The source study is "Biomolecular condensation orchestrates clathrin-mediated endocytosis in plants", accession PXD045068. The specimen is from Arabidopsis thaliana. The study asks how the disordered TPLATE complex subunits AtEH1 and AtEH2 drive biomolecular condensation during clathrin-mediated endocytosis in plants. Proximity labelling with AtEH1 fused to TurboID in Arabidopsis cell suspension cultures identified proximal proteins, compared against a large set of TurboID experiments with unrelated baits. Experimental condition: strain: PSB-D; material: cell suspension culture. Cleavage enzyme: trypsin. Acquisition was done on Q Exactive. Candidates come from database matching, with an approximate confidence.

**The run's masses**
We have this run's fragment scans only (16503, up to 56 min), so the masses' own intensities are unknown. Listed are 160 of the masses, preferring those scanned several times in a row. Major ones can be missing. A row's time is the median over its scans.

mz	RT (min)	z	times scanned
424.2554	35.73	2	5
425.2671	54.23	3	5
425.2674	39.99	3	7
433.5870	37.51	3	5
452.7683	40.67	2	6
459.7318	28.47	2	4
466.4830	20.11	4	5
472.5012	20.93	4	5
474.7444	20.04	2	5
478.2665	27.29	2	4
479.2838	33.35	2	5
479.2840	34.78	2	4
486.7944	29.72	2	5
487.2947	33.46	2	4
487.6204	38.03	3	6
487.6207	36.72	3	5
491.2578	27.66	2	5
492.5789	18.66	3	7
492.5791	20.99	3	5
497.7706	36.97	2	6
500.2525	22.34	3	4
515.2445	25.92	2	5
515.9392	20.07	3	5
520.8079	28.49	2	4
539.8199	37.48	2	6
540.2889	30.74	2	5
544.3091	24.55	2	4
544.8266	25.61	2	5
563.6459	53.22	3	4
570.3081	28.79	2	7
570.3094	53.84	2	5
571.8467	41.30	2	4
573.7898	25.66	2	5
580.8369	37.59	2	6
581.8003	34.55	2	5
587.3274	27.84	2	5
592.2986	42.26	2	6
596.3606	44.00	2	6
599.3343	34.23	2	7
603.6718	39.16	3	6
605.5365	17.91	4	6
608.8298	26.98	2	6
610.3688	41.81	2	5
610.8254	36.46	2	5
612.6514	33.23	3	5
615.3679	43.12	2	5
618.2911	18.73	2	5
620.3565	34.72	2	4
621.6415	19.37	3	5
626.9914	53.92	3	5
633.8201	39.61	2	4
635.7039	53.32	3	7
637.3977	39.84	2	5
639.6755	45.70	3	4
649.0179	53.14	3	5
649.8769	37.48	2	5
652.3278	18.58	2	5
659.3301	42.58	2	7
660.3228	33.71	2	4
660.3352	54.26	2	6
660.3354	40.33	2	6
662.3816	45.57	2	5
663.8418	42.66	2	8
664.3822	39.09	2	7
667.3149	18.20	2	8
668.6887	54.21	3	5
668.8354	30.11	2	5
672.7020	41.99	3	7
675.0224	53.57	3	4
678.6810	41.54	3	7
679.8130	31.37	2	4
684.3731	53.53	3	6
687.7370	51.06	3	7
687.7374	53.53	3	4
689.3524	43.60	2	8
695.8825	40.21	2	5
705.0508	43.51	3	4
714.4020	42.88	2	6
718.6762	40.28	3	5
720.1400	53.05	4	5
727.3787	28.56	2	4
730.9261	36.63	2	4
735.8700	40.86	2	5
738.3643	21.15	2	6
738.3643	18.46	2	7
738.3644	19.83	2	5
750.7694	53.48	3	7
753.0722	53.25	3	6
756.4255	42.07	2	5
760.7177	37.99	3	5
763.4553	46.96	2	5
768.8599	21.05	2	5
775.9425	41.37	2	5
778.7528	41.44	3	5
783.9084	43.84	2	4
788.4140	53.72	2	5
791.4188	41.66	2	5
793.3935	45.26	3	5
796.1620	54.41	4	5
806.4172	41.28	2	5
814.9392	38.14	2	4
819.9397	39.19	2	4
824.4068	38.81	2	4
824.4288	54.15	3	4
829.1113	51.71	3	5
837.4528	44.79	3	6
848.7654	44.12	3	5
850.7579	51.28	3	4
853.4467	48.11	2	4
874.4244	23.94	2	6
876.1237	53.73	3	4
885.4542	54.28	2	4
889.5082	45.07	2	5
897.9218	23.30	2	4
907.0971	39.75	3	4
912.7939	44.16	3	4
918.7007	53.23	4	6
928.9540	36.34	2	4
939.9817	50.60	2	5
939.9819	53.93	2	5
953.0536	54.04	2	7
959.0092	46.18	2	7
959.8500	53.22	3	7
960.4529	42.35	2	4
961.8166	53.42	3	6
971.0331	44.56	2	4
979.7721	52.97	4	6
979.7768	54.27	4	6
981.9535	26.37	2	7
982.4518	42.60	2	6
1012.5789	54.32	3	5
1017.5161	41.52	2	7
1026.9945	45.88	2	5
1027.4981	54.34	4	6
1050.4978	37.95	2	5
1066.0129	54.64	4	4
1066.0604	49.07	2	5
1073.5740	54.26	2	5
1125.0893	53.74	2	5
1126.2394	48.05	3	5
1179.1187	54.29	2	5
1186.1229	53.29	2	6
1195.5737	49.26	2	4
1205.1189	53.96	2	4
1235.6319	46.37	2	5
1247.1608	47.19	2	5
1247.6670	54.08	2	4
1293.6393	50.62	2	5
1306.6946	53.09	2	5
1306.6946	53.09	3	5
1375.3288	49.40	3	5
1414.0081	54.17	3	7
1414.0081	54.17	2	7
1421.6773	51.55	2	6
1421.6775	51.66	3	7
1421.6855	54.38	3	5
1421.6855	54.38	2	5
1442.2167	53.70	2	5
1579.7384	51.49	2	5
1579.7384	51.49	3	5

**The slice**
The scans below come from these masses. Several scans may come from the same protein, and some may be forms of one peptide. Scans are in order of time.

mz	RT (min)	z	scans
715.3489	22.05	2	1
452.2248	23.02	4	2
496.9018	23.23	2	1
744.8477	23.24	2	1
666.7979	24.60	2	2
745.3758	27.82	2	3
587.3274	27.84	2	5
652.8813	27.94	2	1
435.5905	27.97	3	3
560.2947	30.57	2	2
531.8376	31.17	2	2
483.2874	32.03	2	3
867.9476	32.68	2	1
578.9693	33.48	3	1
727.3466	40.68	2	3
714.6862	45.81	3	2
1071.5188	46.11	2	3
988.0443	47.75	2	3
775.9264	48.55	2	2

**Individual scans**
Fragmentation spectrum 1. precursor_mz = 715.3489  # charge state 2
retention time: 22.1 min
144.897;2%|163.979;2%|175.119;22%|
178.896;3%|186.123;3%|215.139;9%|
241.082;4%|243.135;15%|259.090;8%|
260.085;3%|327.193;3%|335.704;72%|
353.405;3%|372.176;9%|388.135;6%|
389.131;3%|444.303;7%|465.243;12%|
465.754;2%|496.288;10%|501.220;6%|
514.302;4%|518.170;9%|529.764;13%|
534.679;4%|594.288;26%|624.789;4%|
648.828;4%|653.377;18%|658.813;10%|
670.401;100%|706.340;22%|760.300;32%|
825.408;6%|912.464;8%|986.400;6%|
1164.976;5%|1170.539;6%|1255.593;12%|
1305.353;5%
Best hit: LEEESGDPELRR
ID confidence: firm
From: Uncharacterized protein (AXX17_At3g44830, A0A178V6B2)
Interpreted peaks:
144.897;2% unassigned|163.979;2% unassigned|175.119;22% y1|
178.896;3% unassigned|186.123;3% unassigned|215.139;9% a2|
241.082;4% unassigned|243.135;15% b2|259.090;8% unassigned|
260.085;3% unassigned|327.193;3% unassigned|335.704;72% unassigned|
353.405;3% unassigned|372.176;9% b3|388.135;6% int EEE|
389.131;3% int ESGD|444.303;7% y3|465.243;12% y8++|
465.754;2% unassigned|496.288;10% int PELR|501.220;6% b4|
514.302;4% unassigned|518.170;9% unassigned|529.764;13% y9++|
534.679;4% unassigned|594.288;26% y10++|624.789;4% unassigned|
648.828;4% unassigned|653.377;18% y5-NH3|658.813;10% y11++|
670.401;100% y5|706.340;22% parent-H2O++|760.300;32% b7|
825.408;6% unassigned|912.464;8% y8-NH3|986.400;6% b9|
1164.976;5% unassigned|1170.539;6% y10-NH3|1255.593;12% b11|
1305.353;5% unassigned

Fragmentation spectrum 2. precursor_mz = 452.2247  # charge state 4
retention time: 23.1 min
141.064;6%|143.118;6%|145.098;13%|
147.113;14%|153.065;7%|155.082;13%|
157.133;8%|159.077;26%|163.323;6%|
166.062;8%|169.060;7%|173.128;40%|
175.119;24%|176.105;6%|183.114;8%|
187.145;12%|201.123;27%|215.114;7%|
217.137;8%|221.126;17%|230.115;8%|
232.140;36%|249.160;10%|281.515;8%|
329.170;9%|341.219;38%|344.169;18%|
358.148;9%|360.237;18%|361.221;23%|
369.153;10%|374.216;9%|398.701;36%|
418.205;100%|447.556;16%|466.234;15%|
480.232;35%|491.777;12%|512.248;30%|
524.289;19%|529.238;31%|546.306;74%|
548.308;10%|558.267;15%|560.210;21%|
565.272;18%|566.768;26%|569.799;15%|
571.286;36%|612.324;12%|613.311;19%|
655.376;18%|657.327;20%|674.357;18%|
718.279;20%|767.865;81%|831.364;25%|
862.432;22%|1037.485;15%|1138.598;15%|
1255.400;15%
Best hit: LSASDGHYISTQGEGRK
ID confidence: firm
From: Uncharacterized protein (AXX17_At3g44830, A0A178V6B2)
Interpreted peaks:
141.064;6% unassigned|143.118;6% unassigned|145.098;13% unassigned|
147.113;14% y1|153.065;7% unassigned|155.082;13% unassigned|
157.133;8% unassigned|159.077;26% unassigned|163.323;6% unassigned|
166.062;8% unassigned|169.060;7% unassigned|173.128;40% a2|
175.119;24% unassigned|176.105;6% unassigned|183.114;8% b2-H2O|
187.145;12% unassigned|201.123;27% b2|215.114;7% unassigned|
217.137;8% unassigned|221.126;17% unassigned|230.115;8% unassigned|
232.140;36% unassigned|249.160;10% unassigned|281.515;8% unassigned|
329.170;9% y6-NH3++|341.219;38% unassigned|344.169;18% unassigned|
358.148;9% unassigned|360.237;18% y3|361.221;23% unassigned|
369.153;10% unassigned|374.216;9% unassigned|398.701;36% unassigned|
418.205;100% unassigned|447.556;16% unassigned|466.234;15% unassigned|
480.232;35% unassigned|491.777;12% unassigned|512.248;30% y14+++|
524.289;19% unassigned|529.238;31% unassigned|546.306;74% y5|
548.308;10% unassigned|558.267;15% unassigned|560.210;21% unassigned|
565.272;18% unassigned|566.768;26% b11++|569.799;15% y10++|
571.286;36% unassigned|612.324;12% unassigned|613.311;19% unassigned|
655.376;18% unassigned|657.327;20% y6-NH3|674.357;18% y6|
718.279;20% unassigned|767.865;81% y14++|831.364;25% b8|
862.432;22% y8|1037.485;15% unassigned|1138.598;15% y10|
1255.400;15% unassigned

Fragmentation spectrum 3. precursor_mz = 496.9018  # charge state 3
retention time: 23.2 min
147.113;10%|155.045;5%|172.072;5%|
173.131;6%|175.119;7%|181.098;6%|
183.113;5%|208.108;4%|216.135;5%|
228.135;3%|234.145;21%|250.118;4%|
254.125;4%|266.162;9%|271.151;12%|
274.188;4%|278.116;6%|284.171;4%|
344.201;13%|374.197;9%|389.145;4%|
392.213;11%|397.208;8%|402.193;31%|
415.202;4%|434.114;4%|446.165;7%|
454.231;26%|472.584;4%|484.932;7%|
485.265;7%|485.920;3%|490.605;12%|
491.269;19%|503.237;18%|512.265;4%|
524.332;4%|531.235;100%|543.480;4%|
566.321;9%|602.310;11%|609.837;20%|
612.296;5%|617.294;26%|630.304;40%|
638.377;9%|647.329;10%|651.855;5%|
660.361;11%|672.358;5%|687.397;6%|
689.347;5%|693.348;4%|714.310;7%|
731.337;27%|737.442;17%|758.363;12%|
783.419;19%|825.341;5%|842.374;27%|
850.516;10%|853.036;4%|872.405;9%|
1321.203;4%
Best hit: RNMEVQNYGYSK
ID confidence: firm
From: Uncharacterized protein (AXX17_At3g44830, A0A178V6B2)
Interpreted peaks:
147.113;10% y1|155.045;5% unassigned|172.072;5% unassigned|
173.131;6% unassigned|175.119;7% unassigned|181.098;6% unassigned|
183.113;5% unassigned|208.108;4% unassigned|216.135;5% y2-H2O|
228.135;3% int VQ|234.145;21% y2|250.118;4% int NY-CO|
254.125;4% b2-NH3|266.162;9% unassigned|271.151;12% b2|
274.188;4% unassigned|278.116;6% int NY|284.171;4% unassigned|
344.201;13% unassigned|374.197;9% a3|389.145;4% unassigned|
392.213;11% unassigned|397.208;8% y3|402.193;31% b3|
415.202;4% unassigned|434.114;4% unassigned|446.165;7% unassigned|
454.231;26% y4|472.584;4% unassigned|484.932;7% unassigned|
485.265;7% unassigned|485.920;3% unassigned|490.605;12% unassigned|
491.269;19% unassigned|503.237;18% a4|512.265;4% unassigned|
524.332;4% unassigned|531.235;100% b4|543.480;4% unassigned|
566.321;9% unassigned|602.310;11% a5|609.837;20% unassigned|
612.296;5% b5-H2O|617.294;26% y5|630.304;40% b5|
638.377;9% unassigned|647.329;10% unassigned|651.855;5% unassigned|
660.361;11% unassigned|672.358;5% unassigned|687.397;6% unassigned|
689.347;5% unassigned|693.348;4% unassigned|714.310;7% y6-NH3|
731.337;27% y6|737.442;17% unassigned|758.363;12% b6|
783.419;19% unassigned|825.341;5% unassigned|842.374;27% y7-NH3|
850.516;10% unassigned|853.036;4% unassigned|872.405;9% b7|
1321.203;4% unassigned

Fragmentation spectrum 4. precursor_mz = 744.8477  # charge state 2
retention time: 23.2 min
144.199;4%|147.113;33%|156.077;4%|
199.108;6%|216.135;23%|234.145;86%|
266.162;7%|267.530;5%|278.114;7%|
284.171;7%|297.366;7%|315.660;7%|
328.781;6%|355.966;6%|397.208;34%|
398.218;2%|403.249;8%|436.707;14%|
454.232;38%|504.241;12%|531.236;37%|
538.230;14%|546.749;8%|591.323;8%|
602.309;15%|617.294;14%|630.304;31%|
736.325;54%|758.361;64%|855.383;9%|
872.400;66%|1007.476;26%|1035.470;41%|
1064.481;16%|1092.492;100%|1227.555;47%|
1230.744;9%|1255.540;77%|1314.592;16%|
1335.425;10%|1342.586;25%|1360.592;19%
The same neutral mass as scan 3, in a different charge state and at about the same time. The peaks in common include scan 3's b5, b6, b7, y1, y2, y3, y4 and y5.
Best hit: RNMEVQNYGYSK
ID confidence: firm
From: Uncharacterized protein (AXX17_At3g44830, A0A178V6B2)
Interpreted peaks:
144.199;4% unassigned|147.113;33% y1|156.077;4% unassigned|
199.108;6% unassigned|216.135;23% y2-H2O|234.145;86% y2|
266.162;7% unassigned|267.530;5% unassigned|278.114;7% int NY|
284.171;7% unassigned|297.366;7% unassigned|315.660;7% unassigned|
328.781;6% unassigned|355.966;6% unassigned|397.208;34% y3|
398.218;2% unassigned|403.249;8% unassigned|436.707;14% b7++|
454.232;38% y4|504.241;12% unassigned|531.236;37% b4|
538.230;14% b9-NH3++|546.749;8% b9++|591.323;8% unassigned|
602.309;15% a5|617.294;14% y5|630.304;31% b5|
736.325;54% unassigned|758.361;64% b6|855.383;9% b7-NH3|
872.400;66% b7|1007.476;26% a8|1035.470;41% b8|
1064.481;16% unassigned|1092.492;100% b9|1227.555;47% unassigned|
1230.744;9% unassigned|1255.540;77% unassigned|1314.592;16% y11-H2O|
1335.425;10% unassigned|1342.586;25% b11|1360.592;19% unassigned

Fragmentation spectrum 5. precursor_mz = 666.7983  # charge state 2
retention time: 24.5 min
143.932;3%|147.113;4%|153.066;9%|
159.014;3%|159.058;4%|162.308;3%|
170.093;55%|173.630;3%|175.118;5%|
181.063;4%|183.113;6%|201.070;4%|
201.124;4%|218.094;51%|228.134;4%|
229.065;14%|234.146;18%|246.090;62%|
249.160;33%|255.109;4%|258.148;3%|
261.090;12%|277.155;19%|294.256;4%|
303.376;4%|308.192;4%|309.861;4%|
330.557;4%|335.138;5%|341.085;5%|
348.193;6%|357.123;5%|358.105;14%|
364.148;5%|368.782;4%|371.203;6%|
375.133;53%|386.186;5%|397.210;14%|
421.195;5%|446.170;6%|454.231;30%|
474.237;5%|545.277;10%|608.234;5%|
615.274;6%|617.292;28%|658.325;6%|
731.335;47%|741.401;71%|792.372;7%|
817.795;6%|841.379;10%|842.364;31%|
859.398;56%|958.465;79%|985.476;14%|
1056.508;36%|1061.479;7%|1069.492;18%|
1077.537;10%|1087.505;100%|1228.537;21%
Against scan 4, the neutral mass is about 156.10 Da lighter. The peaks in common include that scan's y1, y2, y3, y4 and y5. Moved by the same mass: that scan's b4 to 375.133 (b3 here).
Best hit: NMEVQNYGYSK
ID confidence: firm
From: Uncharacterized protein (AXX17_At3g44830, A0A178V6B2)
Interpreted peaks:
143.932;3% unassigned|147.113;4% y1|153.066;9% unassigned|
159.014;3% unassigned|159.058;4% unassigned|162.308;3% unassigned|
170.093;55% unassigned|173.630;3% unassigned|175.118;5% unassigned|
181.063;4% unassigned|183.113;6% unassigned|201.070;4% unassigned|
201.124;4% unassigned|218.094;51% a2|228.134;4% int VQ|
229.065;14% b2-NH3|234.146;18% y2|246.090;62% b2|
249.160;33% unassigned|255.109;4% unassigned|258.148;3% unassigned|
261.090;12% int ME|277.155;19% unassigned|294.256;4% unassigned|
303.376;4% unassigned|308.192;4% unassigned|309.861;4% unassigned|
330.557;4% unassigned|335.138;5% int NYG|341.085;5% unassigned|
348.193;6% unassigned|357.123;5% b3-H2O|358.105;14% b3-NH3|
364.148;5% unassigned|368.782;4% unassigned|371.203;6% unassigned|
375.133;53% b3|386.186;5% unassigned|397.210;14% y3|
421.195;5% y7-H2O++|446.170;6% unassigned|454.231;30% y4|
474.237;5% unassigned|545.277;10% unassigned|608.234;5% unassigned|
615.274;6% unassigned|617.292;28% y5|658.325;6% unassigned|
731.335;47% y6|741.401;71% unassigned|792.372;7% unassigned|
817.795;6% unassigned|841.379;10% y7-H2O|842.364;31% y7-NH3|
859.398;56% y7|958.465;79% y8|985.476;14% unassigned|
1056.508;36% unassigned|1061.479;7% unassigned|1069.492;18% y9-H2O|
1077.537;10% unassigned|1087.505;100% y9|1228.537;21% unassigned

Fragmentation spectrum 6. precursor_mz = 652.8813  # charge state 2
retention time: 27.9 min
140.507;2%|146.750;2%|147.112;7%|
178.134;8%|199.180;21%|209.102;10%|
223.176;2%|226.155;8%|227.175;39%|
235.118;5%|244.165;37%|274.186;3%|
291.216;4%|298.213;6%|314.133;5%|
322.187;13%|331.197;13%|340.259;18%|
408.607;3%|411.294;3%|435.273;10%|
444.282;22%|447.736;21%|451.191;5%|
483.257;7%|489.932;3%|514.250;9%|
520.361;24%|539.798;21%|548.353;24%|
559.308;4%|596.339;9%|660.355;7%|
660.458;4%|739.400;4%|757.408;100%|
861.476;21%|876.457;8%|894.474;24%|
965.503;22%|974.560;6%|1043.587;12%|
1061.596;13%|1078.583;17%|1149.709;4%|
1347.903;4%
Best hit: LLLAHPTDISPK
ID confidence: firm
From: Uncharacterized protein (AXX17_At3g44830, A0A178V6B2)
Interpreted peaks:
140.507;2% unassigned|146.750;2% unassigned|147.112;7% y1|
178.134;8% unassigned|199.180;21% a2|209.102;10% int AH|
223.176;2% unassigned|226.155;8% y2-H2O|227.175;39% b2|
235.118;5% int HP|244.165;37% y2|274.186;3% unassigned|
291.216;4% unassigned|298.213;6% int LLA|314.133;5% int PTD|
322.187;13% int LAH|331.197;13% y3|340.259;18% b3|
408.607;3% unassigned|411.294;3% b4|435.273;10% int LLAH|
444.282;22% y4|447.736;21% y8++|451.191;5% int HPTD|
483.257;7% y9++|489.932;3% unassigned|514.250;9% int PTDIS|
520.361;24% a5|539.798;21% y10++|548.353;24% b5|
559.308;4% y5|596.339;9% y11++|660.355;7% y6|
660.458;4% unassigned|739.400;4% y7-H2O|757.408;100% y7|
861.476;21% b8|876.457;8% y8-H2O|894.474;24% y8|
965.503;22% y9|974.560;6% b9|1043.587;12% b10-H2O|
1061.596;13% b10|1078.583;17% y10|1149.709;4% unassigned|
1347.903;4% unassigned

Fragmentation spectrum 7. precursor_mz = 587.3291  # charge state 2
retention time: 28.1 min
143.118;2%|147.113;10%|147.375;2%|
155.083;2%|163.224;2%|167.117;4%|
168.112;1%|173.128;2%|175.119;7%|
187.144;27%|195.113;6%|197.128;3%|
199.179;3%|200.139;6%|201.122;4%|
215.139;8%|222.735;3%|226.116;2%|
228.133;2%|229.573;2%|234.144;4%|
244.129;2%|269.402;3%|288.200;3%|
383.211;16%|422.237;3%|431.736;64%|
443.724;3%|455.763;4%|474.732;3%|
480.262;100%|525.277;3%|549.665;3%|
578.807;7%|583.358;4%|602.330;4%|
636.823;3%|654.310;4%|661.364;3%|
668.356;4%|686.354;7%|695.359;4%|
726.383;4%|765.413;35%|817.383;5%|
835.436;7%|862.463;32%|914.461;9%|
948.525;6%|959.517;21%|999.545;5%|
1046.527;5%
Best hit: TLPPPGTYLSK
ID confidence: firm
From: Uncharacterized protein (AXX17_At3g44830, A0A178V6B2)
Interpreted peaks:
143.118;2% unassigned|147.113;10% y1|147.375;2% unassigned|
155.083;2% int PG|163.224;2% unassigned|167.117;4% int PP-CO|
168.112;1% unassigned|173.128;2% int LS-CO|175.119;7% unassigned|
187.144;27% a2|195.113;6% int PP|197.128;3% b2-H2O|
199.179;3% unassigned|200.139;6% unassigned|201.122;4% int LS|
215.139;8% b2|222.735;3% unassigned|226.116;2% unassigned|
228.133;2% unassigned|229.573;2% unassigned|234.144;4% y2|
244.129;2% unassigned|269.402;3% unassigned|288.200;3% unassigned|
383.211;16% y7++|422.237;3% unassigned|431.736;64% y8++|
443.724;3% unassigned|455.763;4% unassigned|474.732;3% unassigned|
480.262;100% y9++|525.277;3% unassigned|549.665;3% unassigned|
578.807;7% unassigned|583.358;4% unassigned|602.330;4% unassigned|
636.823;3% unassigned|654.310;4% unassigned|661.364;3% unassigned|
668.356;4% y6|686.354;7% unassigned|695.359;4% unassigned|
726.383;4% unassigned|765.413;35% y7|817.383;5% unassigned|
835.436;7% unassigned|862.463;32% y8|914.461;9% unassigned|
948.525;6% unassigned|959.517;21% y9|999.545;5% unassigned|
1046.527;5% unassigned

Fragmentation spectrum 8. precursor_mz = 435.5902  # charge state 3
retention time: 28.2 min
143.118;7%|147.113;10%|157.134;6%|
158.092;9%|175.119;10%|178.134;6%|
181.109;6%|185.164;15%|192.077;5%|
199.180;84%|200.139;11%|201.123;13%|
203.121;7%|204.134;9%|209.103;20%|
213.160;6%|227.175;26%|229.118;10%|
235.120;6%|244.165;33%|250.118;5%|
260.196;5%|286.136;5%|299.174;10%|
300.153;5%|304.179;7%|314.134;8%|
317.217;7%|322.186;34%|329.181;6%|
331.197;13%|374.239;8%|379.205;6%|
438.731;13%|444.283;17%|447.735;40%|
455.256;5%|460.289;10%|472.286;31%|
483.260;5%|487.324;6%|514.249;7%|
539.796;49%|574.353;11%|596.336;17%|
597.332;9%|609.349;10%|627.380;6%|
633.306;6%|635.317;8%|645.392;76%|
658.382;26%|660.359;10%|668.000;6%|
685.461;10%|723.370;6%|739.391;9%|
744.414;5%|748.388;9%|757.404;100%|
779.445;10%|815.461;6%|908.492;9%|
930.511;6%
Same neutral mass as scan 6, in a different charge state and at about the same time. Shared peaks include scan 6's y3, y4, y6, y7, y8++, y9++, y10++ and y11++.
Best hit: LLLAHPTDISPK
ID confidence: firm
From: Uncharacterized protein (AXX17_At3g44830, A0A178V6B2)
Interpreted peaks:
143.118;7% unassigned|147.113;10% y1|157.134;6% unassigned|
158.092;9% unassigned|175.119;10% unassigned|178.134;6% unassigned|
181.109;6% int AH-CO|185.164;15% unassigned|192.077;5% unassigned|
199.180;84% a2|200.139;11% unassigned|201.123;13% int IS|
203.121;7% unassigned|204.134;9% unassigned|209.103;20% int AH|
213.160;6% unassigned|227.175;26% b2|229.118;10% int DI|
235.120;6% int HP|244.165;33% y2|250.118;5% unassigned|
260.196;5% unassigned|286.136;5% unassigned|299.174;10% unassigned|
300.153;5% unassigned|304.179;7% unassigned|314.134;8% int PTD|
317.217;7% unassigned|322.186;34% int LAH|329.181;6% unassigned|
331.197;13% y3|374.239;8% unassigned|379.205;6% y7++|
438.731;13% y8-H2O++|444.283;17% y4|447.735;40% y8++|
455.256;5% unassigned|460.289;10% unassigned|472.286;31% unassigned|
483.260;5% y9++|487.324;6% unassigned|514.249;7% int PTDIS|
539.796;49% y10++|574.353;11% unassigned|596.336;17% y11++|
597.332;9% unassigned|609.349;10% unassigned|627.380;6% unassigned|
633.306;6% unassigned|635.317;8% unassigned|645.392;76% unassigned|
658.382;26% unassigned|660.359;10% y6|668.000;6% unassigned|
685.461;10% unassigned|723.370;6% unassigned|739.391;9% y7-H2O|
744.414;5% unassigned|748.388;9% unassigned|757.404;100% y7|
779.445;10% unassigned|815.461;6% unassigned|908.492;9% unassigned|
930.511;6% unassigned

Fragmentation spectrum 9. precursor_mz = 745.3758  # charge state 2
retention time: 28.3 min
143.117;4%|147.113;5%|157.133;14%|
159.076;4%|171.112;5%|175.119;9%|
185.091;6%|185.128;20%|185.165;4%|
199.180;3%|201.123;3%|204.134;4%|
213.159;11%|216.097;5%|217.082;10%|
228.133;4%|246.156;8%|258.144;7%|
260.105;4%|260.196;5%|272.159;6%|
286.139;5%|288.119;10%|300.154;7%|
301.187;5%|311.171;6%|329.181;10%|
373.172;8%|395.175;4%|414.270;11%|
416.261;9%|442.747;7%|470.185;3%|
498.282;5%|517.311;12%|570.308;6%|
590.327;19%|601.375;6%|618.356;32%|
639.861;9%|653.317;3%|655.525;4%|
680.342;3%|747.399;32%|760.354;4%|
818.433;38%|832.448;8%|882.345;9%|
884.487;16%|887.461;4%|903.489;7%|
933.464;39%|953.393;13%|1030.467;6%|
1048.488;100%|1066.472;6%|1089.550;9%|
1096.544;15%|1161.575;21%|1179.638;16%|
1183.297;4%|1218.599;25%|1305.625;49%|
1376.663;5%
Best hit: LASGLDDAETTGLAR
ID confidence: firm
From: ILP1 (AXX17_At5g08450, A0A178UKR0)
Interpreted peaks:
143.117;4% int GL-CO|147.113;5% unassigned|157.133;14% a2|
159.076;4% int AS|171.112;5% int GL|175.119;9% y1|
185.091;6% unassigned|185.128;20% b2|185.165;4% unassigned|
199.180;3% unassigned|201.123;3% unassigned|204.134;4% unassigned|
213.159;11% unassigned|216.097;5% int ASG|217.082;10% unassigned|
228.133;4% unassigned|246.156;8% y2|258.144;7% int SGL|
260.105;4% unassigned|260.196;5% unassigned|272.159;6% b3|
286.139;5% int GLD|288.119;10% unassigned|300.154;7% unassigned|
301.187;5% a4|311.171;6% b4-H2O|329.181;10% b4|
373.172;8% int SGLD|395.175;4% unassigned|414.270;11% unassigned|
416.261;9% y4|442.747;7% unassigned|470.185;3% unassigned|
498.282;5% unassigned|517.311;12% y5|570.308;6% unassigned|
590.327;19% unassigned|601.375;6% unassigned|618.356;32% y6|
639.861;9% unassigned|653.317;3% y13++|655.525;4% unassigned|
680.342;3% unassigned|747.399;32% y7|760.354;4% unassigned|
818.433;38% y8|832.448;8% unassigned|882.345;9% unassigned|
884.487;16% unassigned|887.461;4% unassigned|903.489;7% unassigned|
933.464;39% y9|953.393;13% unassigned|1030.467;6% unassigned|
1048.488;100% y10|1066.472;6% unassigned|1089.550;9% unassigned|
1096.544;15% unassigned|1161.575;21% y11|1179.638;16% unassigned|
1183.297;4% unassigned|1218.599;25% y12|1305.625;49% y13|
1376.663;5% y14
Apparently also in the isolation window: TDALDAAGNTTAAIGK (2+, m/z 745.38): y1 147.113, y2 204.134, b2 217.082, b3 288.119, y9 832.448, y10 903.489, y12 1089.550

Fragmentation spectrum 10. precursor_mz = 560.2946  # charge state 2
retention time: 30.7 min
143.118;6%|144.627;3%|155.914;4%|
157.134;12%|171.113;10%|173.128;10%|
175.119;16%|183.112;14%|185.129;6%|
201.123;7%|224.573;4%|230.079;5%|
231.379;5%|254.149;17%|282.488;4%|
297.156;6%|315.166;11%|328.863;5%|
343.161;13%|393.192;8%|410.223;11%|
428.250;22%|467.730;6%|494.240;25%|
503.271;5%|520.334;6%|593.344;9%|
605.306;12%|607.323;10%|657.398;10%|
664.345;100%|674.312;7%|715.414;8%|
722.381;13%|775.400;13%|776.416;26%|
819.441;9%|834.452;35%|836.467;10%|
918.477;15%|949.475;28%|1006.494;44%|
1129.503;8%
Best hit: LGDGLGLTMSR
ID confidence: firm
From: Uncharacterized protein (AXX17_At3g44830, A0A178V6B2)
Interpreted peaks:
143.118;6% a2|144.627;3% unassigned|155.914;4% unassigned|
157.134;12% unassigned|171.113;10% b2|173.128;10% unassigned|
175.119;16% y1|183.112;14% unassigned|185.129;6% unassigned|
201.123;7% unassigned|224.573;4% unassigned|230.079;5% int GDG|
231.379;5% unassigned|254.149;17% unassigned|282.488;4% unassigned|
297.156;6% unassigned|315.166;11% a4|328.863;5% unassigned|
343.161;13% b4|393.192;8% y3|410.223;11% unassigned|
428.250;22% unassigned|467.730;6% unassigned|494.240;25% y4|
503.271;5% unassigned|520.334;6% unassigned|593.344;9% unassigned|
605.306;12% unassigned|607.323;10% y5|657.398;10% unassigned|
664.345;100% y6|674.312;7% unassigned|715.414;8% unassigned|
722.381;13% unassigned|775.400;13% unassigned|776.416;26% unassigned|
819.441;9% unassigned|834.452;35% y8|836.467;10% unassigned|
918.477;15% unassigned|949.475;28% y9|1006.494;44% y10|
1129.503;8% unassigned

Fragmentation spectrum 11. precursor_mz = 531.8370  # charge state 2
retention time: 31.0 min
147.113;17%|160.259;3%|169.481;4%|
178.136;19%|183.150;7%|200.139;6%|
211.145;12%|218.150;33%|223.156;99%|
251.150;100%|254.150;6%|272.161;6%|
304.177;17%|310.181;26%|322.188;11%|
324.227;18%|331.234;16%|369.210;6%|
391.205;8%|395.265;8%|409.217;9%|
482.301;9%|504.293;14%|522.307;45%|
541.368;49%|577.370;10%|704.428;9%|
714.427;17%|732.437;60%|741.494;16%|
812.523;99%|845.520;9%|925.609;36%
Best hit: HLASLPLLAK
ID confidence: firm
From: Uncharacterized protein (AXX17_At3g44830, A0A178V6B2)
Interpreted peaks:
147.113;17% y1|160.259;3% unassigned|169.481;4% unassigned|
178.136;19% unassigned|183.150;7% int LP-CO|200.139;6% y2-H2O|
211.145;12% int LP|218.150;33% y2|223.156;99% a2|
251.150;100% b2|254.150;6% int LAS-H2O|272.161;6% int LAS|
304.177;17% b3-H2O|310.181;26% b6++|322.188;11% b3|
324.227;18% int LPL|331.234;16% y3|369.210;6% int ASLP|
391.205;8% b4-H2O|395.265;8% int PLLA|409.217;9% b4|
482.301;9% unassigned|504.293;14% b5-H2O|522.307;45% b5|
541.368;49% y5|577.370;10% unassigned|704.428;9% unassigned|
714.427;17% b7-H2O|732.437;60% b7|741.494;16% y7|
812.523;99% y8|845.520;9% b8|925.609;36% y9

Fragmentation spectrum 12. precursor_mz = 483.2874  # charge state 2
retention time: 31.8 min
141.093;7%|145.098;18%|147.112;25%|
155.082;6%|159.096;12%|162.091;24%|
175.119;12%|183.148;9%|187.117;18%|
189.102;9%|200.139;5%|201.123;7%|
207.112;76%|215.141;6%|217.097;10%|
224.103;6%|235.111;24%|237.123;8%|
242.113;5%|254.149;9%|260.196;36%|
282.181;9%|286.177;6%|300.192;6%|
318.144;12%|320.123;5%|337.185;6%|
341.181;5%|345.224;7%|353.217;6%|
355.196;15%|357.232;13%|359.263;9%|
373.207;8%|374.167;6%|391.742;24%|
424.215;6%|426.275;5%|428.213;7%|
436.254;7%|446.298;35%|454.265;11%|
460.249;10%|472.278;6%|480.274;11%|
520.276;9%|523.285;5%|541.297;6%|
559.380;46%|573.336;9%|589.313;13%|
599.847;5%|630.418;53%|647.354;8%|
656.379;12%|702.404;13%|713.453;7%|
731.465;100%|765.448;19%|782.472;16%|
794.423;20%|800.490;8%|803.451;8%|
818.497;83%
Best hit: FSTALSVLK
ID confidence: firm
From: Uncharacterized protein (AXX17_At3g44830, A0A178V6B2)
Interpreted peaks:
141.093;7% unassigned|145.098;18% unassigned|147.112;25% y1|
155.082;6% unassigned|159.096;12% unassigned|162.091;24% unassigned|
175.119;12% unassigned|183.148;9% unassigned|187.117;18% unassigned|
189.102;9% unassigned|200.139;5% unassigned|201.123;7% int LS|
207.112;76% a2|215.141;6% y4-NH3++|217.097;10% b2-H2O|
224.103;6% unassigned|235.111;24% unassigned|237.123;8% unassigned|
242.113;5% unassigned|254.149;9% unassigned|260.196;36% y2|
282.181;9% int LSV-H2O|286.177;6% int TAL|300.192;6% int LSV|
318.144;12% b3-H2O|320.123;5% unassigned|337.185;6% unassigned|
341.181;5% unassigned|345.224;7% unassigned|353.217;6% unassigned|
355.196;15% unassigned|357.232;13% y7-H2O++|359.263;9% y3|
373.207;8% int STAL|374.167;6% unassigned|391.742;24% unassigned|
424.215;6% unassigned|426.275;5% unassigned|428.213;7% unassigned|
436.254;7% unassigned|446.298;35% y4|454.265;11% unassigned|
460.249;10% unassigned|472.278;6% unassigned|480.274;11% unassigned|
520.276;9% b5|523.285;5% unassigned|541.297;6% unassigned|
559.380;46% y5|573.336;9% unassigned|589.313;13% unassigned|
599.847;5% unassigned|630.418;53% y6|647.354;8% unassigned|
656.379;12% unassigned|702.404;13% unassigned|713.453;7% y7-H2O|
731.465;100% y7|765.448;19% unassigned|782.472;16% unassigned|
794.423;20% unassigned|800.490;8% y8-H2O|803.451;8% unassigned|
818.497;83% y8
Apparently also in the isolation window: GDFAIDIGR (2+, m/z 482.25): y1 175.119, b3 320.123, y3 345.224, y4 460.249, y5 573.336

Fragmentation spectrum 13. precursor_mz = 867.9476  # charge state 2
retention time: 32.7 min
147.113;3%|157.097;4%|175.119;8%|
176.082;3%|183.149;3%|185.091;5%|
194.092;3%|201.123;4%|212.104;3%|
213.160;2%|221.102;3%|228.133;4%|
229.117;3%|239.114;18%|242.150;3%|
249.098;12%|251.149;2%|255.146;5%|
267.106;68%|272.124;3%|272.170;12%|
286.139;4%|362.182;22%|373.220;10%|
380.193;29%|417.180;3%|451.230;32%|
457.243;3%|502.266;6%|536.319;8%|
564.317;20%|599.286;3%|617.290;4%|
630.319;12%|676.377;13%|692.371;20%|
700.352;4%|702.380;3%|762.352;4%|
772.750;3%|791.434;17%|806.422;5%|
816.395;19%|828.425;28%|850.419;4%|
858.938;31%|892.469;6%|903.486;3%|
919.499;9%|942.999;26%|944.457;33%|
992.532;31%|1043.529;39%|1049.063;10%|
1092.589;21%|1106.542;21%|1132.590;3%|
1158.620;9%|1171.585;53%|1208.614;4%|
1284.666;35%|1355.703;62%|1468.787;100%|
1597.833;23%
Best hit: HEIALQVQWQETPR
ID confidence: firm
From: Uncharacterized protein (AXX17_At3g44830, A0A178V6B2)
Interpreted peaks:
147.113;3% unassigned|157.097;4% unassigned|175.119;8% y1|
176.082;3% unassigned|183.149;3% unassigned|185.091;5% unassigned|
194.092;3% unassigned|201.123;4% unassigned|212.104;3% unassigned|
213.160;2% unassigned|221.102;3% unassigned|228.133;4% int QV|
229.117;3% unassigned|239.114;18% a2|242.150;3% int LQ|
249.098;12% b2-H2O|251.149;2% unassigned|255.146;5% y2-NH3|
267.106;68% b2|272.124;3% unassigned|272.170;12% y2|
286.139;4% unassigned|362.182;22% b3-H2O|373.220;10% y3|
380.193;29% b3|417.180;3% unassigned|451.230;32% b4|
457.243;3% unassigned|502.266;6% y4|536.319;8% a5|
564.317;20% b5|599.286;3% unassigned|617.290;4% unassigned|
630.319;12% y5|676.377;13% unassigned|692.371;20% b6|
700.352;4% unassigned|702.380;3% unassigned|762.352;4% unassigned|
772.750;3% unassigned|791.434;17% b7|806.422;5% unassigned|
816.395;19% y6|828.425;28% unassigned|850.419;4% unassigned|
858.938;31% parent-H2O++|892.469;6% unassigned|903.486;3% unassigned|
919.499;9% b8|942.999;26% unassigned|944.457;33% y7|
992.532;31% unassigned|1043.529;39% y8|1049.063;10% unassigned|
1092.589;21% unassigned|1106.542;21% unassigned|1132.590;3% unassigned|
1158.620;9% unassigned|1171.585;53% y9|1208.614;4% unassigned|
1284.666;35% y10|1355.703;62% y11|1468.787;100% y12|
1597.833;23% y13

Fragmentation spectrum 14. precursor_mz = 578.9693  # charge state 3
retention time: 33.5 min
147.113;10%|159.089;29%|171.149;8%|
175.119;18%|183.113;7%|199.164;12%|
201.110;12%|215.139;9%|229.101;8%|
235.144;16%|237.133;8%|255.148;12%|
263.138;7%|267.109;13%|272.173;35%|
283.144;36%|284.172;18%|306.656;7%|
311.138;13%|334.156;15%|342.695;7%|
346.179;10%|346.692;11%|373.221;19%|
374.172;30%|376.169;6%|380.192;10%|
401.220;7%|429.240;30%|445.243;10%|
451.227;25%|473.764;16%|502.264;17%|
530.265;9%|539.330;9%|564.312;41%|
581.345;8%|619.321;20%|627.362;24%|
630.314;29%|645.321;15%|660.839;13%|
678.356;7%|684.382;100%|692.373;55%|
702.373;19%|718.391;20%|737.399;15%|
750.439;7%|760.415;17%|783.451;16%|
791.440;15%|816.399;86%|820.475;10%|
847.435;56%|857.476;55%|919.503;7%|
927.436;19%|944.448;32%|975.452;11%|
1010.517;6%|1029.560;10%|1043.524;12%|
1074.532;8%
Same neutral mass as scan 13, in a different charge state. Shared peaks include that scan's y1, y2, y3, y4, y5, y6, y7 and y8.
Best hit: HEIALQVQWQETPR
ID confidence: firm
From: Uncharacterized protein (AXX17_At3g44830, A0A178V6B2)
Interpreted peaks:
147.113;10% unassigned|159.089;29% unassigned|171.149;8% unassigned|
175.119;18% y1|183.113;7% unassigned|199.164;12% unassigned|
201.110;12% unassigned|215.139;9% unassigned|229.101;8% unassigned|
235.144;16% unassigned|237.133;8% unassigned|255.148;12% y2-NH3|
263.138;7% unassigned|267.109;13% b2|272.173;35% y2|
283.144;36% unassigned|284.172;18% unassigned|306.656;7% y5-H2O++|
311.138;13% unassigned|334.156;15% unassigned|342.695;7% unassigned|
346.179;10% unassigned|346.692;11% b6++|373.221;19% y3|
374.172;30% unassigned|376.169;6% unassigned|380.192;10% b3|
401.220;7% unassigned|429.240;30% unassigned|445.243;10% unassigned|
451.227;25% b4|473.764;16% unassigned|502.264;17% y4|
530.265;9% unassigned|539.330;9% unassigned|564.312;41% b5|
581.345;8% unassigned|619.321;20% unassigned|627.362;24% unassigned|
630.314;29% y5|645.321;15% unassigned|660.839;13% unassigned|
678.356;7% y11++|684.382;100% unassigned|692.373;55% b6|
702.373;19% unassigned|718.391;20% unassigned|737.399;15% unassigned|
750.439;7% unassigned|760.415;17% unassigned|783.451;16% unassigned|
791.440;15% b7|816.399;86% y6|820.475;10% unassigned|
847.435;56% unassigned|857.476;55% unassigned|919.503;7% b8|
927.436;19% y7-NH3|944.448;32% y7|975.452;11% unassigned|
1010.517;6% unassigned|1029.560;10% unassigned|1043.524;12% y8|
1074.532;8% unassigned

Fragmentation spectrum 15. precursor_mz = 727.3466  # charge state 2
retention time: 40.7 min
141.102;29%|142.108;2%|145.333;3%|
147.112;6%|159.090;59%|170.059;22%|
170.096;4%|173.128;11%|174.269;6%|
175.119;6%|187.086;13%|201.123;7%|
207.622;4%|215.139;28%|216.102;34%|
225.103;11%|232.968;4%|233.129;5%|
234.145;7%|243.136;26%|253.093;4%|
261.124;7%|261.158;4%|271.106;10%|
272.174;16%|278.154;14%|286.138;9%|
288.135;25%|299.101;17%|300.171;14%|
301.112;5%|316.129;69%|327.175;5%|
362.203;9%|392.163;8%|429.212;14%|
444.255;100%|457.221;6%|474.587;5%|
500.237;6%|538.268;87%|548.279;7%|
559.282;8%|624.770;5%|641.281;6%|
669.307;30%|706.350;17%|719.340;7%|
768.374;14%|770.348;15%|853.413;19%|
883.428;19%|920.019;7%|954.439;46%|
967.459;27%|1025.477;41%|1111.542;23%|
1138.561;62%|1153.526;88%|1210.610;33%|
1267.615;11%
Best hit: WELAGEVMPYMK
ID confidence: firm
From: Uncharacterized protein (AXX17_At3g44830, A0A178V6B2)
Interpreted peaks:
141.102;29% unassigned|142.108;2% unassigned|145.333;3% unassigned|
147.112;6% y1|159.090;59% Imm-W|170.059;22% unassigned|
170.096;4% unassigned|173.128;11% unassigned|174.269;6% unassigned|
175.119;6% unassigned|187.086;13% unassigned|201.123;7% unassigned|
207.622;4% unassigned|215.139;28% unassigned|216.102;34% unassigned|
225.103;11% unassigned|232.968;4% unassigned|233.129;5% unassigned|
234.145;7% unassigned|243.136;26% unassigned|253.093;4% unassigned|
261.124;7% y2-NH3|261.158;4% unassigned|271.106;10% unassigned|
272.174;16% unassigned|278.154;14% y2|286.138;9% int GEV|
288.135;25% a2|299.101;17% unassigned|300.171;14% unassigned|
301.112;5% unassigned|316.129;69% b2|327.175;5% unassigned|
362.203;9% unassigned|392.163;8% int MPY|429.212;14% b3|
444.255;100% unassigned|457.221;6% unassigned|474.587;5% unassigned|
500.237;6% unassigned|538.268;87% y4|548.279;7% unassigned|
559.282;8% unassigned|624.770;5% unassigned|641.281;6% unassigned|
669.307;30% y5|706.350;17% unassigned|719.340;7% unassigned|
768.374;14% y6|770.348;15% unassigned|853.413;19% unassigned|
883.428;19% unassigned|920.019;7% unassigned|954.439;46% y8|
967.459;27% unassigned|1025.477;41% y9|1111.542;23% unassigned|
1138.561;62% y10|1153.526;88% unassigned|1210.610;33% unassigned|
1267.615;11% unassigned
Apparently also in the isolation window: LWGENFFDPATR (2+, m/z 726.85): y1 175.119, b2 300.171, y4 444.255, y5 559.282, y6 706.350, y7 853.413, y8 967.459, y10 1153.526

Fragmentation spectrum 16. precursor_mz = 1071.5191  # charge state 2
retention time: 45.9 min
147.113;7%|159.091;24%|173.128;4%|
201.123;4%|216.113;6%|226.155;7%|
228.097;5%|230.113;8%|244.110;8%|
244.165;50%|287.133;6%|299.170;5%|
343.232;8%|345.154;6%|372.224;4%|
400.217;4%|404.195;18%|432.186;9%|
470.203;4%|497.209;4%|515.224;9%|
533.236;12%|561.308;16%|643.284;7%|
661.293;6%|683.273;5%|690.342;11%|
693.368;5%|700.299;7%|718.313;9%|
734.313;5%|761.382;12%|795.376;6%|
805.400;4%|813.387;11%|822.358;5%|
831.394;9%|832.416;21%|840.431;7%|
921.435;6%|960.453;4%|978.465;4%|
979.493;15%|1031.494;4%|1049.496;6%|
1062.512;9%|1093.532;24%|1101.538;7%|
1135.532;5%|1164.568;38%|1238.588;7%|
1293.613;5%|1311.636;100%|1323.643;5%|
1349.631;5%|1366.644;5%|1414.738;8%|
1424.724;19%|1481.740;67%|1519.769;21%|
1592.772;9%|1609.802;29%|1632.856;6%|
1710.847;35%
Best hit: STGWTQGIFANFAAESMVPK
ID confidence: firm
From: Uncharacterized protein (AXX17_At3g44830, A0A178V6B2)
Interpreted peaks:
147.113;7% y1|159.091;24% Imm-W|173.128;4% unassigned|
201.123;4% unassigned|216.113;6% unassigned|226.155;7% y2-H2O|
228.097;5% b3-H2O|230.113;8% int TQ|244.110;8% unassigned|
244.165;50% y2|287.133;6% int TQG|299.170;5% int QGI|
343.232;8% y3|345.154;6% int TGW|372.224;4% unassigned|
400.217;4% int TQGI|404.195;18% unassigned|432.186;9% b4|
470.203;4% unassigned|497.209;4% unassigned|515.224;9% b5-H2O|
533.236;12% b5|561.308;16% y5|643.284;7% b6-H2O|
661.293;6% b6|683.273;5% unassigned|690.342;11% y6|
693.368;5% unassigned|700.299;7% b7-H2O|718.313;9% b7|
734.313;5% unassigned|761.382;12% y7|795.376;6% unassigned|
805.400;4% y15++|813.387;11% b8-H2O|822.358;5% unassigned|
831.394;9% b8|832.416;21% y8|840.431;7% unassigned|
921.435;6% unassigned|960.453;4% b9-H2O|978.465;4% b9|
979.493;15% y9|1031.494;4% b10-H2O|1049.496;6% b10|
1062.512;9% parent-H2O++|1093.532;24% y10|1101.538;7% unassigned|
1135.532;5% unassigned|1164.568;38% y11|1238.588;7% unassigned|
1293.613;5% unassigned|1311.636;100% y12|1323.643;5% unassigned|
1349.631;5% unassigned|1366.644;5% unassigned|1414.738;8% unassigned|
1424.724;19% y13|1481.740;67% y14|1519.769;21% unassigned|
1592.772;9% y15-NH3|1609.802;29% y15|1632.856;6% unassigned|
1710.847;35% y16

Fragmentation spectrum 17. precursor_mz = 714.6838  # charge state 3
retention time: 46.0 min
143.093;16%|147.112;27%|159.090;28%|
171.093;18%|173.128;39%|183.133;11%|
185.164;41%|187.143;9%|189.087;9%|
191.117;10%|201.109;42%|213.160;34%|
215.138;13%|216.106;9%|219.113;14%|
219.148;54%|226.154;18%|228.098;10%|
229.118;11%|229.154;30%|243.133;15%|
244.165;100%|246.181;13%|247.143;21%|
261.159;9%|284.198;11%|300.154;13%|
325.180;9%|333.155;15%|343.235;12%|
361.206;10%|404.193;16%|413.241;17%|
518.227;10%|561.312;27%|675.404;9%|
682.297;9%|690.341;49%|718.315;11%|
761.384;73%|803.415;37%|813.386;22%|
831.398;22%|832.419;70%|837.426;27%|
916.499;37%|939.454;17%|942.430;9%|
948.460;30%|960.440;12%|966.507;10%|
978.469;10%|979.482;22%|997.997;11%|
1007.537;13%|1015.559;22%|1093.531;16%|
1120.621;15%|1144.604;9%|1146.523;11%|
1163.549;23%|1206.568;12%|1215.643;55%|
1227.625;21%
The same neutral mass as scan 16, in a different charge state and at about the same time. The peaks in common include that scan's y2, y3, y5, y6, y7, y8, y9 and y10.
Best hit: STGWTQGIFANFAAESMVPK
ID confidence: firm
From: Uncharacterized protein (AXX17_At3g44830, A0A178V6B2)
Interpreted peaks:
143.093;16% unassigned|147.112;27% y1|159.090;28% Imm-W|
171.093;18% unassigned|173.128;39% unassigned|183.133;11% unassigned|
185.164;41% unassigned|187.143;9% unassigned|189.087;9% b2|
191.117;10% unassigned|201.109;42% unassigned|213.160;34% unassigned|
215.138;13% unassigned|216.106;9% unassigned|219.113;14% unassigned|
219.148;54% unassigned|226.154;18% y2-H2O|228.098;10% b3-H2O|
229.118;11% unassigned|229.154;30% unassigned|243.133;15% unassigned|
244.165;100% y2|246.181;13% unassigned|247.143;21% unassigned|
261.159;9% unassigned|284.198;11% unassigned|300.154;13% unassigned|
325.180;9% unassigned|333.155;15% int FAN|343.235;12% y3|
361.206;10% unassigned|404.193;16% int ANFA|413.241;17% unassigned|
518.227;10% unassigned|561.312;27% y5|675.404;9% unassigned|
682.297;9% unassigned|690.341;49% y6|718.315;11% b7|
761.384;73% y7|803.415;37% unassigned|813.386;22% b8-H2O|
831.398;22% b8|832.419;70% y8|837.426;27% unassigned|
916.499;37% unassigned|939.454;17% unassigned|942.430;9% unassigned|
948.460;30% unassigned|960.440;12% unassigned|966.507;10% unassigned|
978.469;10% b9|979.482;22% y9|997.997;11% unassigned|
1007.537;13% unassigned|1015.559;22% unassigned|1093.531;16% y10|
1120.621;15% unassigned|1144.604;9% unassigned|1146.523;11% b11-NH3|
1163.549;23% b11|1206.568;12% unassigned|1215.643;55% unassigned|
1227.625;21% unassigned

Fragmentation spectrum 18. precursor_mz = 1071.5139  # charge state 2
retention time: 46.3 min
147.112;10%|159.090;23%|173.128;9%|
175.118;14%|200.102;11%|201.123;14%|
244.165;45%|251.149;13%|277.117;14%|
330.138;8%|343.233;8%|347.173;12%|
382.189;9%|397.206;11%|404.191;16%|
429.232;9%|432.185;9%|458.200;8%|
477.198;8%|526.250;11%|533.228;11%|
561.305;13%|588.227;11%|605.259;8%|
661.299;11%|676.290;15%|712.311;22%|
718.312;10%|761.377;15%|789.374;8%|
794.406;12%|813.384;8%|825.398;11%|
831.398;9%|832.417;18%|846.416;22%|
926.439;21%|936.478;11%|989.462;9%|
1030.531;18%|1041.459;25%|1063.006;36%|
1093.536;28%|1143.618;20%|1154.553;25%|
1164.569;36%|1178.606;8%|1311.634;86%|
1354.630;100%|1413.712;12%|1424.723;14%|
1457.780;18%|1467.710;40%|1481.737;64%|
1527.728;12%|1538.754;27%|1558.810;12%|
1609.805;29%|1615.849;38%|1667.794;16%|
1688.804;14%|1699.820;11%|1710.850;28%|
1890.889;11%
Same precursor as scan 16 and at about the same time. Recurring here: scan 16's y8, y10, y11, y12, y13, y14, y15 and y16.
Best hit: STGWTQGIFANFAAESMVPK
ID confidence: firm
From: Uncharacterized protein (AXX17_At3g44830, A0A178V6B2)
Interpreted peaks:
147.112;10% y1|159.090;23% Imm-W|173.128;9% unassigned|
175.118;14% unassigned|200.102;11% unassigned|201.123;14% unassigned|
244.165;45% y2|251.149;13% unassigned|277.117;14% unassigned|
330.138;8% unassigned|343.233;8% y3|347.173;12% unassigned|
382.189;9% unassigned|397.206;11% unassigned|404.191;16% a4|
429.232;9% unassigned|432.185;9% b4|458.200;8% unassigned|
477.198;8% unassigned|526.250;11% unassigned|533.228;11% b5|
561.305;13% y5|588.227;11% unassigned|605.259;8% unassigned|
661.299;11% b6|676.290;15% unassigned|712.311;22% unassigned|
718.312;10% b7|761.377;15% y7|789.374;8% unassigned|
794.406;12% unassigned|813.384;8% b8-H2O|825.398;11% unassigned|
831.398;9% b8|832.417;18% y8|846.416;22% unassigned|
926.439;21% unassigned|936.478;11% unassigned|989.462;9% unassigned|
1030.531;18% unassigned|1041.459;25% unassigned|1063.006;36% parent-NH3++|
1093.536;28% y10|1143.618;20% unassigned|1154.553;25% unassigned|
1164.569;36% y11|1178.606;8% unassigned|1311.634;86% y12|
1354.630;100% unassigned|1413.712;12% unassigned|1424.723;14% y13|
1457.780;18% unassigned|1467.710;40% unassigned|1481.737;64% y14|
1527.728;12% unassigned|1538.754;27% unassigned|1558.810;12% unassigned|
1609.805;29% y15|1615.849;38% unassigned|1667.794;16% unassigned|
1688.804;14% unassigned|1699.820;11% unassigned|1710.850;28% y16|
1890.889;11% unassigned

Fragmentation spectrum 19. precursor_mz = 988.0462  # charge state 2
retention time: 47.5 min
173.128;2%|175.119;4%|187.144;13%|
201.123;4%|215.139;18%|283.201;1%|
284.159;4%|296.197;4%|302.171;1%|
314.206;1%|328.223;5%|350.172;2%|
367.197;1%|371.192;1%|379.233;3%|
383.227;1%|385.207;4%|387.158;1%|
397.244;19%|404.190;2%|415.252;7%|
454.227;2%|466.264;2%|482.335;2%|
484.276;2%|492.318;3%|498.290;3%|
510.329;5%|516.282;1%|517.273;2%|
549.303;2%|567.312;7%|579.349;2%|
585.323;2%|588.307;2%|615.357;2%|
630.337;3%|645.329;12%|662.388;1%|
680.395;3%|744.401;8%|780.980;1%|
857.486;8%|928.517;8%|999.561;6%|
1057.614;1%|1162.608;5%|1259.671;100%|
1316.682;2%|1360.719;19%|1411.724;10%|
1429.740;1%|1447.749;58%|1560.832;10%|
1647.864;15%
Best hit: TILSISTPYAALVGALNDR
ID confidence: firm
From: Uncharacterized protein (AXX17_At3g44830, A0A178V6B2)
Interpreted peaks:
173.128;2% int LS-CO|175.119;4% y1|187.144;13% a2|
201.123;4% int LS|215.139;18% b2|283.201;1% unassigned|
284.159;4% int IST-H2O|296.197;4% int ILS-H2O|302.171;1% int IST|
314.206;1% int ILS|328.223;5% b3|350.172;2% unassigned|
367.197;1% unassigned|371.192;1% unassigned|379.233;3% unassigned|
383.227;1% unassigned|385.207;4% unassigned|387.158;1% y3-NH3|
397.244;19% b4-H2O|404.190;2% y3|415.252;7% b4|
454.227;2% unassigned|466.264;2% unassigned|482.335;2% unassigned|
484.276;2% unassigned|492.318;3% unassigned|498.290;3% unassigned|
510.329;5% b5-H2O|516.282;1% int PYAAL|517.273;2% y4|
549.303;2% unassigned|567.312;7% unassigned|579.349;2% unassigned|
585.323;2% unassigned|588.307;2% y5|615.357;2% unassigned|
630.337;3% y12++|645.329;12% y6|662.388;1% unassigned|
680.395;3% unassigned|744.401;8% y7|780.980;1% unassigned|
857.486;8% y8|928.517;8% y9|999.561;6% y10|
1057.614;1% unassigned|1162.608;5% y11|1259.671;100% y12|
1316.682;2% unassigned|1360.719;19% y13|1411.724;10% unassigned|
1429.740;1% y14-H2O|1447.749;58% y14|1560.832;10% y15|
1647.864;15% y16

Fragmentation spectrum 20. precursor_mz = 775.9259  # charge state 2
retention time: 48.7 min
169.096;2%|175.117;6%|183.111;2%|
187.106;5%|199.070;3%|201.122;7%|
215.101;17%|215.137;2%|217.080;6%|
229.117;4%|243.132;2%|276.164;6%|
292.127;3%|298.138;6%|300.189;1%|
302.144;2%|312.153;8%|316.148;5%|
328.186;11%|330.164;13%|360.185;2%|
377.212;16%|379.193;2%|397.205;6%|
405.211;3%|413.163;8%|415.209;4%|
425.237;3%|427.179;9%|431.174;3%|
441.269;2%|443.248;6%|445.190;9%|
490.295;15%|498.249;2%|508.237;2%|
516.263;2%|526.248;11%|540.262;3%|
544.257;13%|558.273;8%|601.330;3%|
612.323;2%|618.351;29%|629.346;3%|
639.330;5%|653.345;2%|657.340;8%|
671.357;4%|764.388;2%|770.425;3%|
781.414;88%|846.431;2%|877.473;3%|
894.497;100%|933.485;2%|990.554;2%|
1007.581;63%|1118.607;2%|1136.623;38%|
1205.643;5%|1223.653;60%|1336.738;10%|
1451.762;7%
Best hit: VDLSEILYQITTR
ID confidence: firm
From: Uncharacterized protein (AXX17_At3g44830, A0A178V6B2)
Interpreted peaks:
169.096;2% unassigned|175.117;6% y1|183.111;2% int LS-H2O|
187.106;5% a2|199.070;3% int SE-H2O|201.122;7% int LS|
215.101;17% b2|215.137;2% int IT|217.080;6% int SE|
229.117;4% int DL|243.132;2% int EI|276.164;6% y2|
292.127;3% int YQ|298.138;6% int DLS-H2O|300.189;1% a3|
302.144;2% unassigned|312.153;8% int LSE-H2O|316.148;5% int DLS|
328.186;11% b3|330.164;13% int LSE|360.185;2% y3-NH3|
377.212;16% y3|379.193;2% unassigned|397.205;6% b4-H2O|
405.211;3% int LYQ|413.163;8% unassigned|415.209;4% unassigned|
425.237;3% unassigned|427.179;9% unassigned|431.174;3% unassigned|
441.269;2% unassigned|443.248;6% int LSEI|445.190;9% int DLSE|
490.295;15% y4|498.249;2% unassigned|508.237;2% unassigned|
516.263;2% a5|526.248;11% b5-H2O|540.262;3% unassigned|
544.257;13% b5|558.273;8% unassigned|601.330;3% y5-NH3|
612.323;2% unassigned|618.351;29% y5|629.346;3% a6|
639.330;5% b6-H2O|653.345;2% unassigned|657.340;8% b6|
671.357;4% unassigned|764.388;2% y6-NH3|770.425;3% b7|
781.414;88% y6|846.431;2% unassigned|877.473;3% y7-NH3|
894.497;100% y7|933.485;2% b8|990.554;2% y8-NH3|
1007.581;63% y8|1118.607;2% y9-H2O|1136.623;38% y9|
1205.643;5% y10-H2O|1223.653;60% y10|1336.738;10% y11|
1451.762;7% y12

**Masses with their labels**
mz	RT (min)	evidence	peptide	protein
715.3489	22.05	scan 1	LEEESGDPELRR	Uncharacterized protein (A0A178V6B2)
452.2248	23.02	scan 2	LSASDGHYISTQGEGRK	Uncharacterized protein (A0A178V6B2)
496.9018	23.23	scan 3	RNMEVQNYGYSK	Uncharacterized protein (A0A178V6B2)
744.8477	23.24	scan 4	RNMEVQNYGYSK	Uncharacterized protein (A0A178V6B2)
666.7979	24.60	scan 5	NMEVQNYGYSK	Uncharacterized protein (A0A178V6B2)
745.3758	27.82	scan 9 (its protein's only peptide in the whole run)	LASGLDDAETTGLAR	ILP1 (A0A178UKR0) (rests on one peptide)
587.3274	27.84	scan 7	TLPPPGTYLSK	Uncharacterized protein (A0A178V6B2)
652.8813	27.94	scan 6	LLLAHPTDISPK	Uncharacterized protein (A0A178V6B2)
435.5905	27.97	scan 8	LLLAHPTDISPK	Uncharacterized protein (A0A178V6B2)
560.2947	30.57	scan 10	LGDGLGLTMSR	Uncharacterized protein (A0A178V6B2)
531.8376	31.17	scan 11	HLASLPLLAK	Uncharacterized protein (A0A178V6B2)
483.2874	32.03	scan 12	FSTALSVLK	Uncharacterized protein (A0A178V6B2)
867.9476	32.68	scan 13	HEIALQVQWQETPR	Uncharacterized protein (A0A178V6B2)
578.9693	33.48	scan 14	HEIALQVQWQETPR	Uncharacterized protein (A0A178V6B2)
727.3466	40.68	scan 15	WELAGEVMPYMK	Uncharacterized protein (A0A178V6B2)
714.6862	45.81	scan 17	STGWTQGIFANFAAESMVPK	Uncharacterized protein (A0A178V6B2)
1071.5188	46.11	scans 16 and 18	STGWTQGIFANFAAESMVPK	Uncharacterized protein (A0A178V6B2)
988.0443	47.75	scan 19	TILSISTPYAALVGALNDR	Uncharacterized protein (A0A178V6B2)
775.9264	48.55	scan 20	VDLSEILYQITTR	Uncharacterized protein (A0A178V6B2)

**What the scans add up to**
- Scans 1, 2, 3, 4, 5, 6, 7, 8, 10, 11, 12, 13, 14, 15, 16, 17, 18, 19 and 20: 14 peptides of Uncharacterized protein (AXX17_At3g44830, A0A178V6B2). These scans cover residues 655-671, 678-691, 756-786, 819-831, 881-889, 960-971, 981-1000, 1023-1034, 1172-1182, 1262-1272, 1474-1483 and 1495-1506 of its 1606 residues.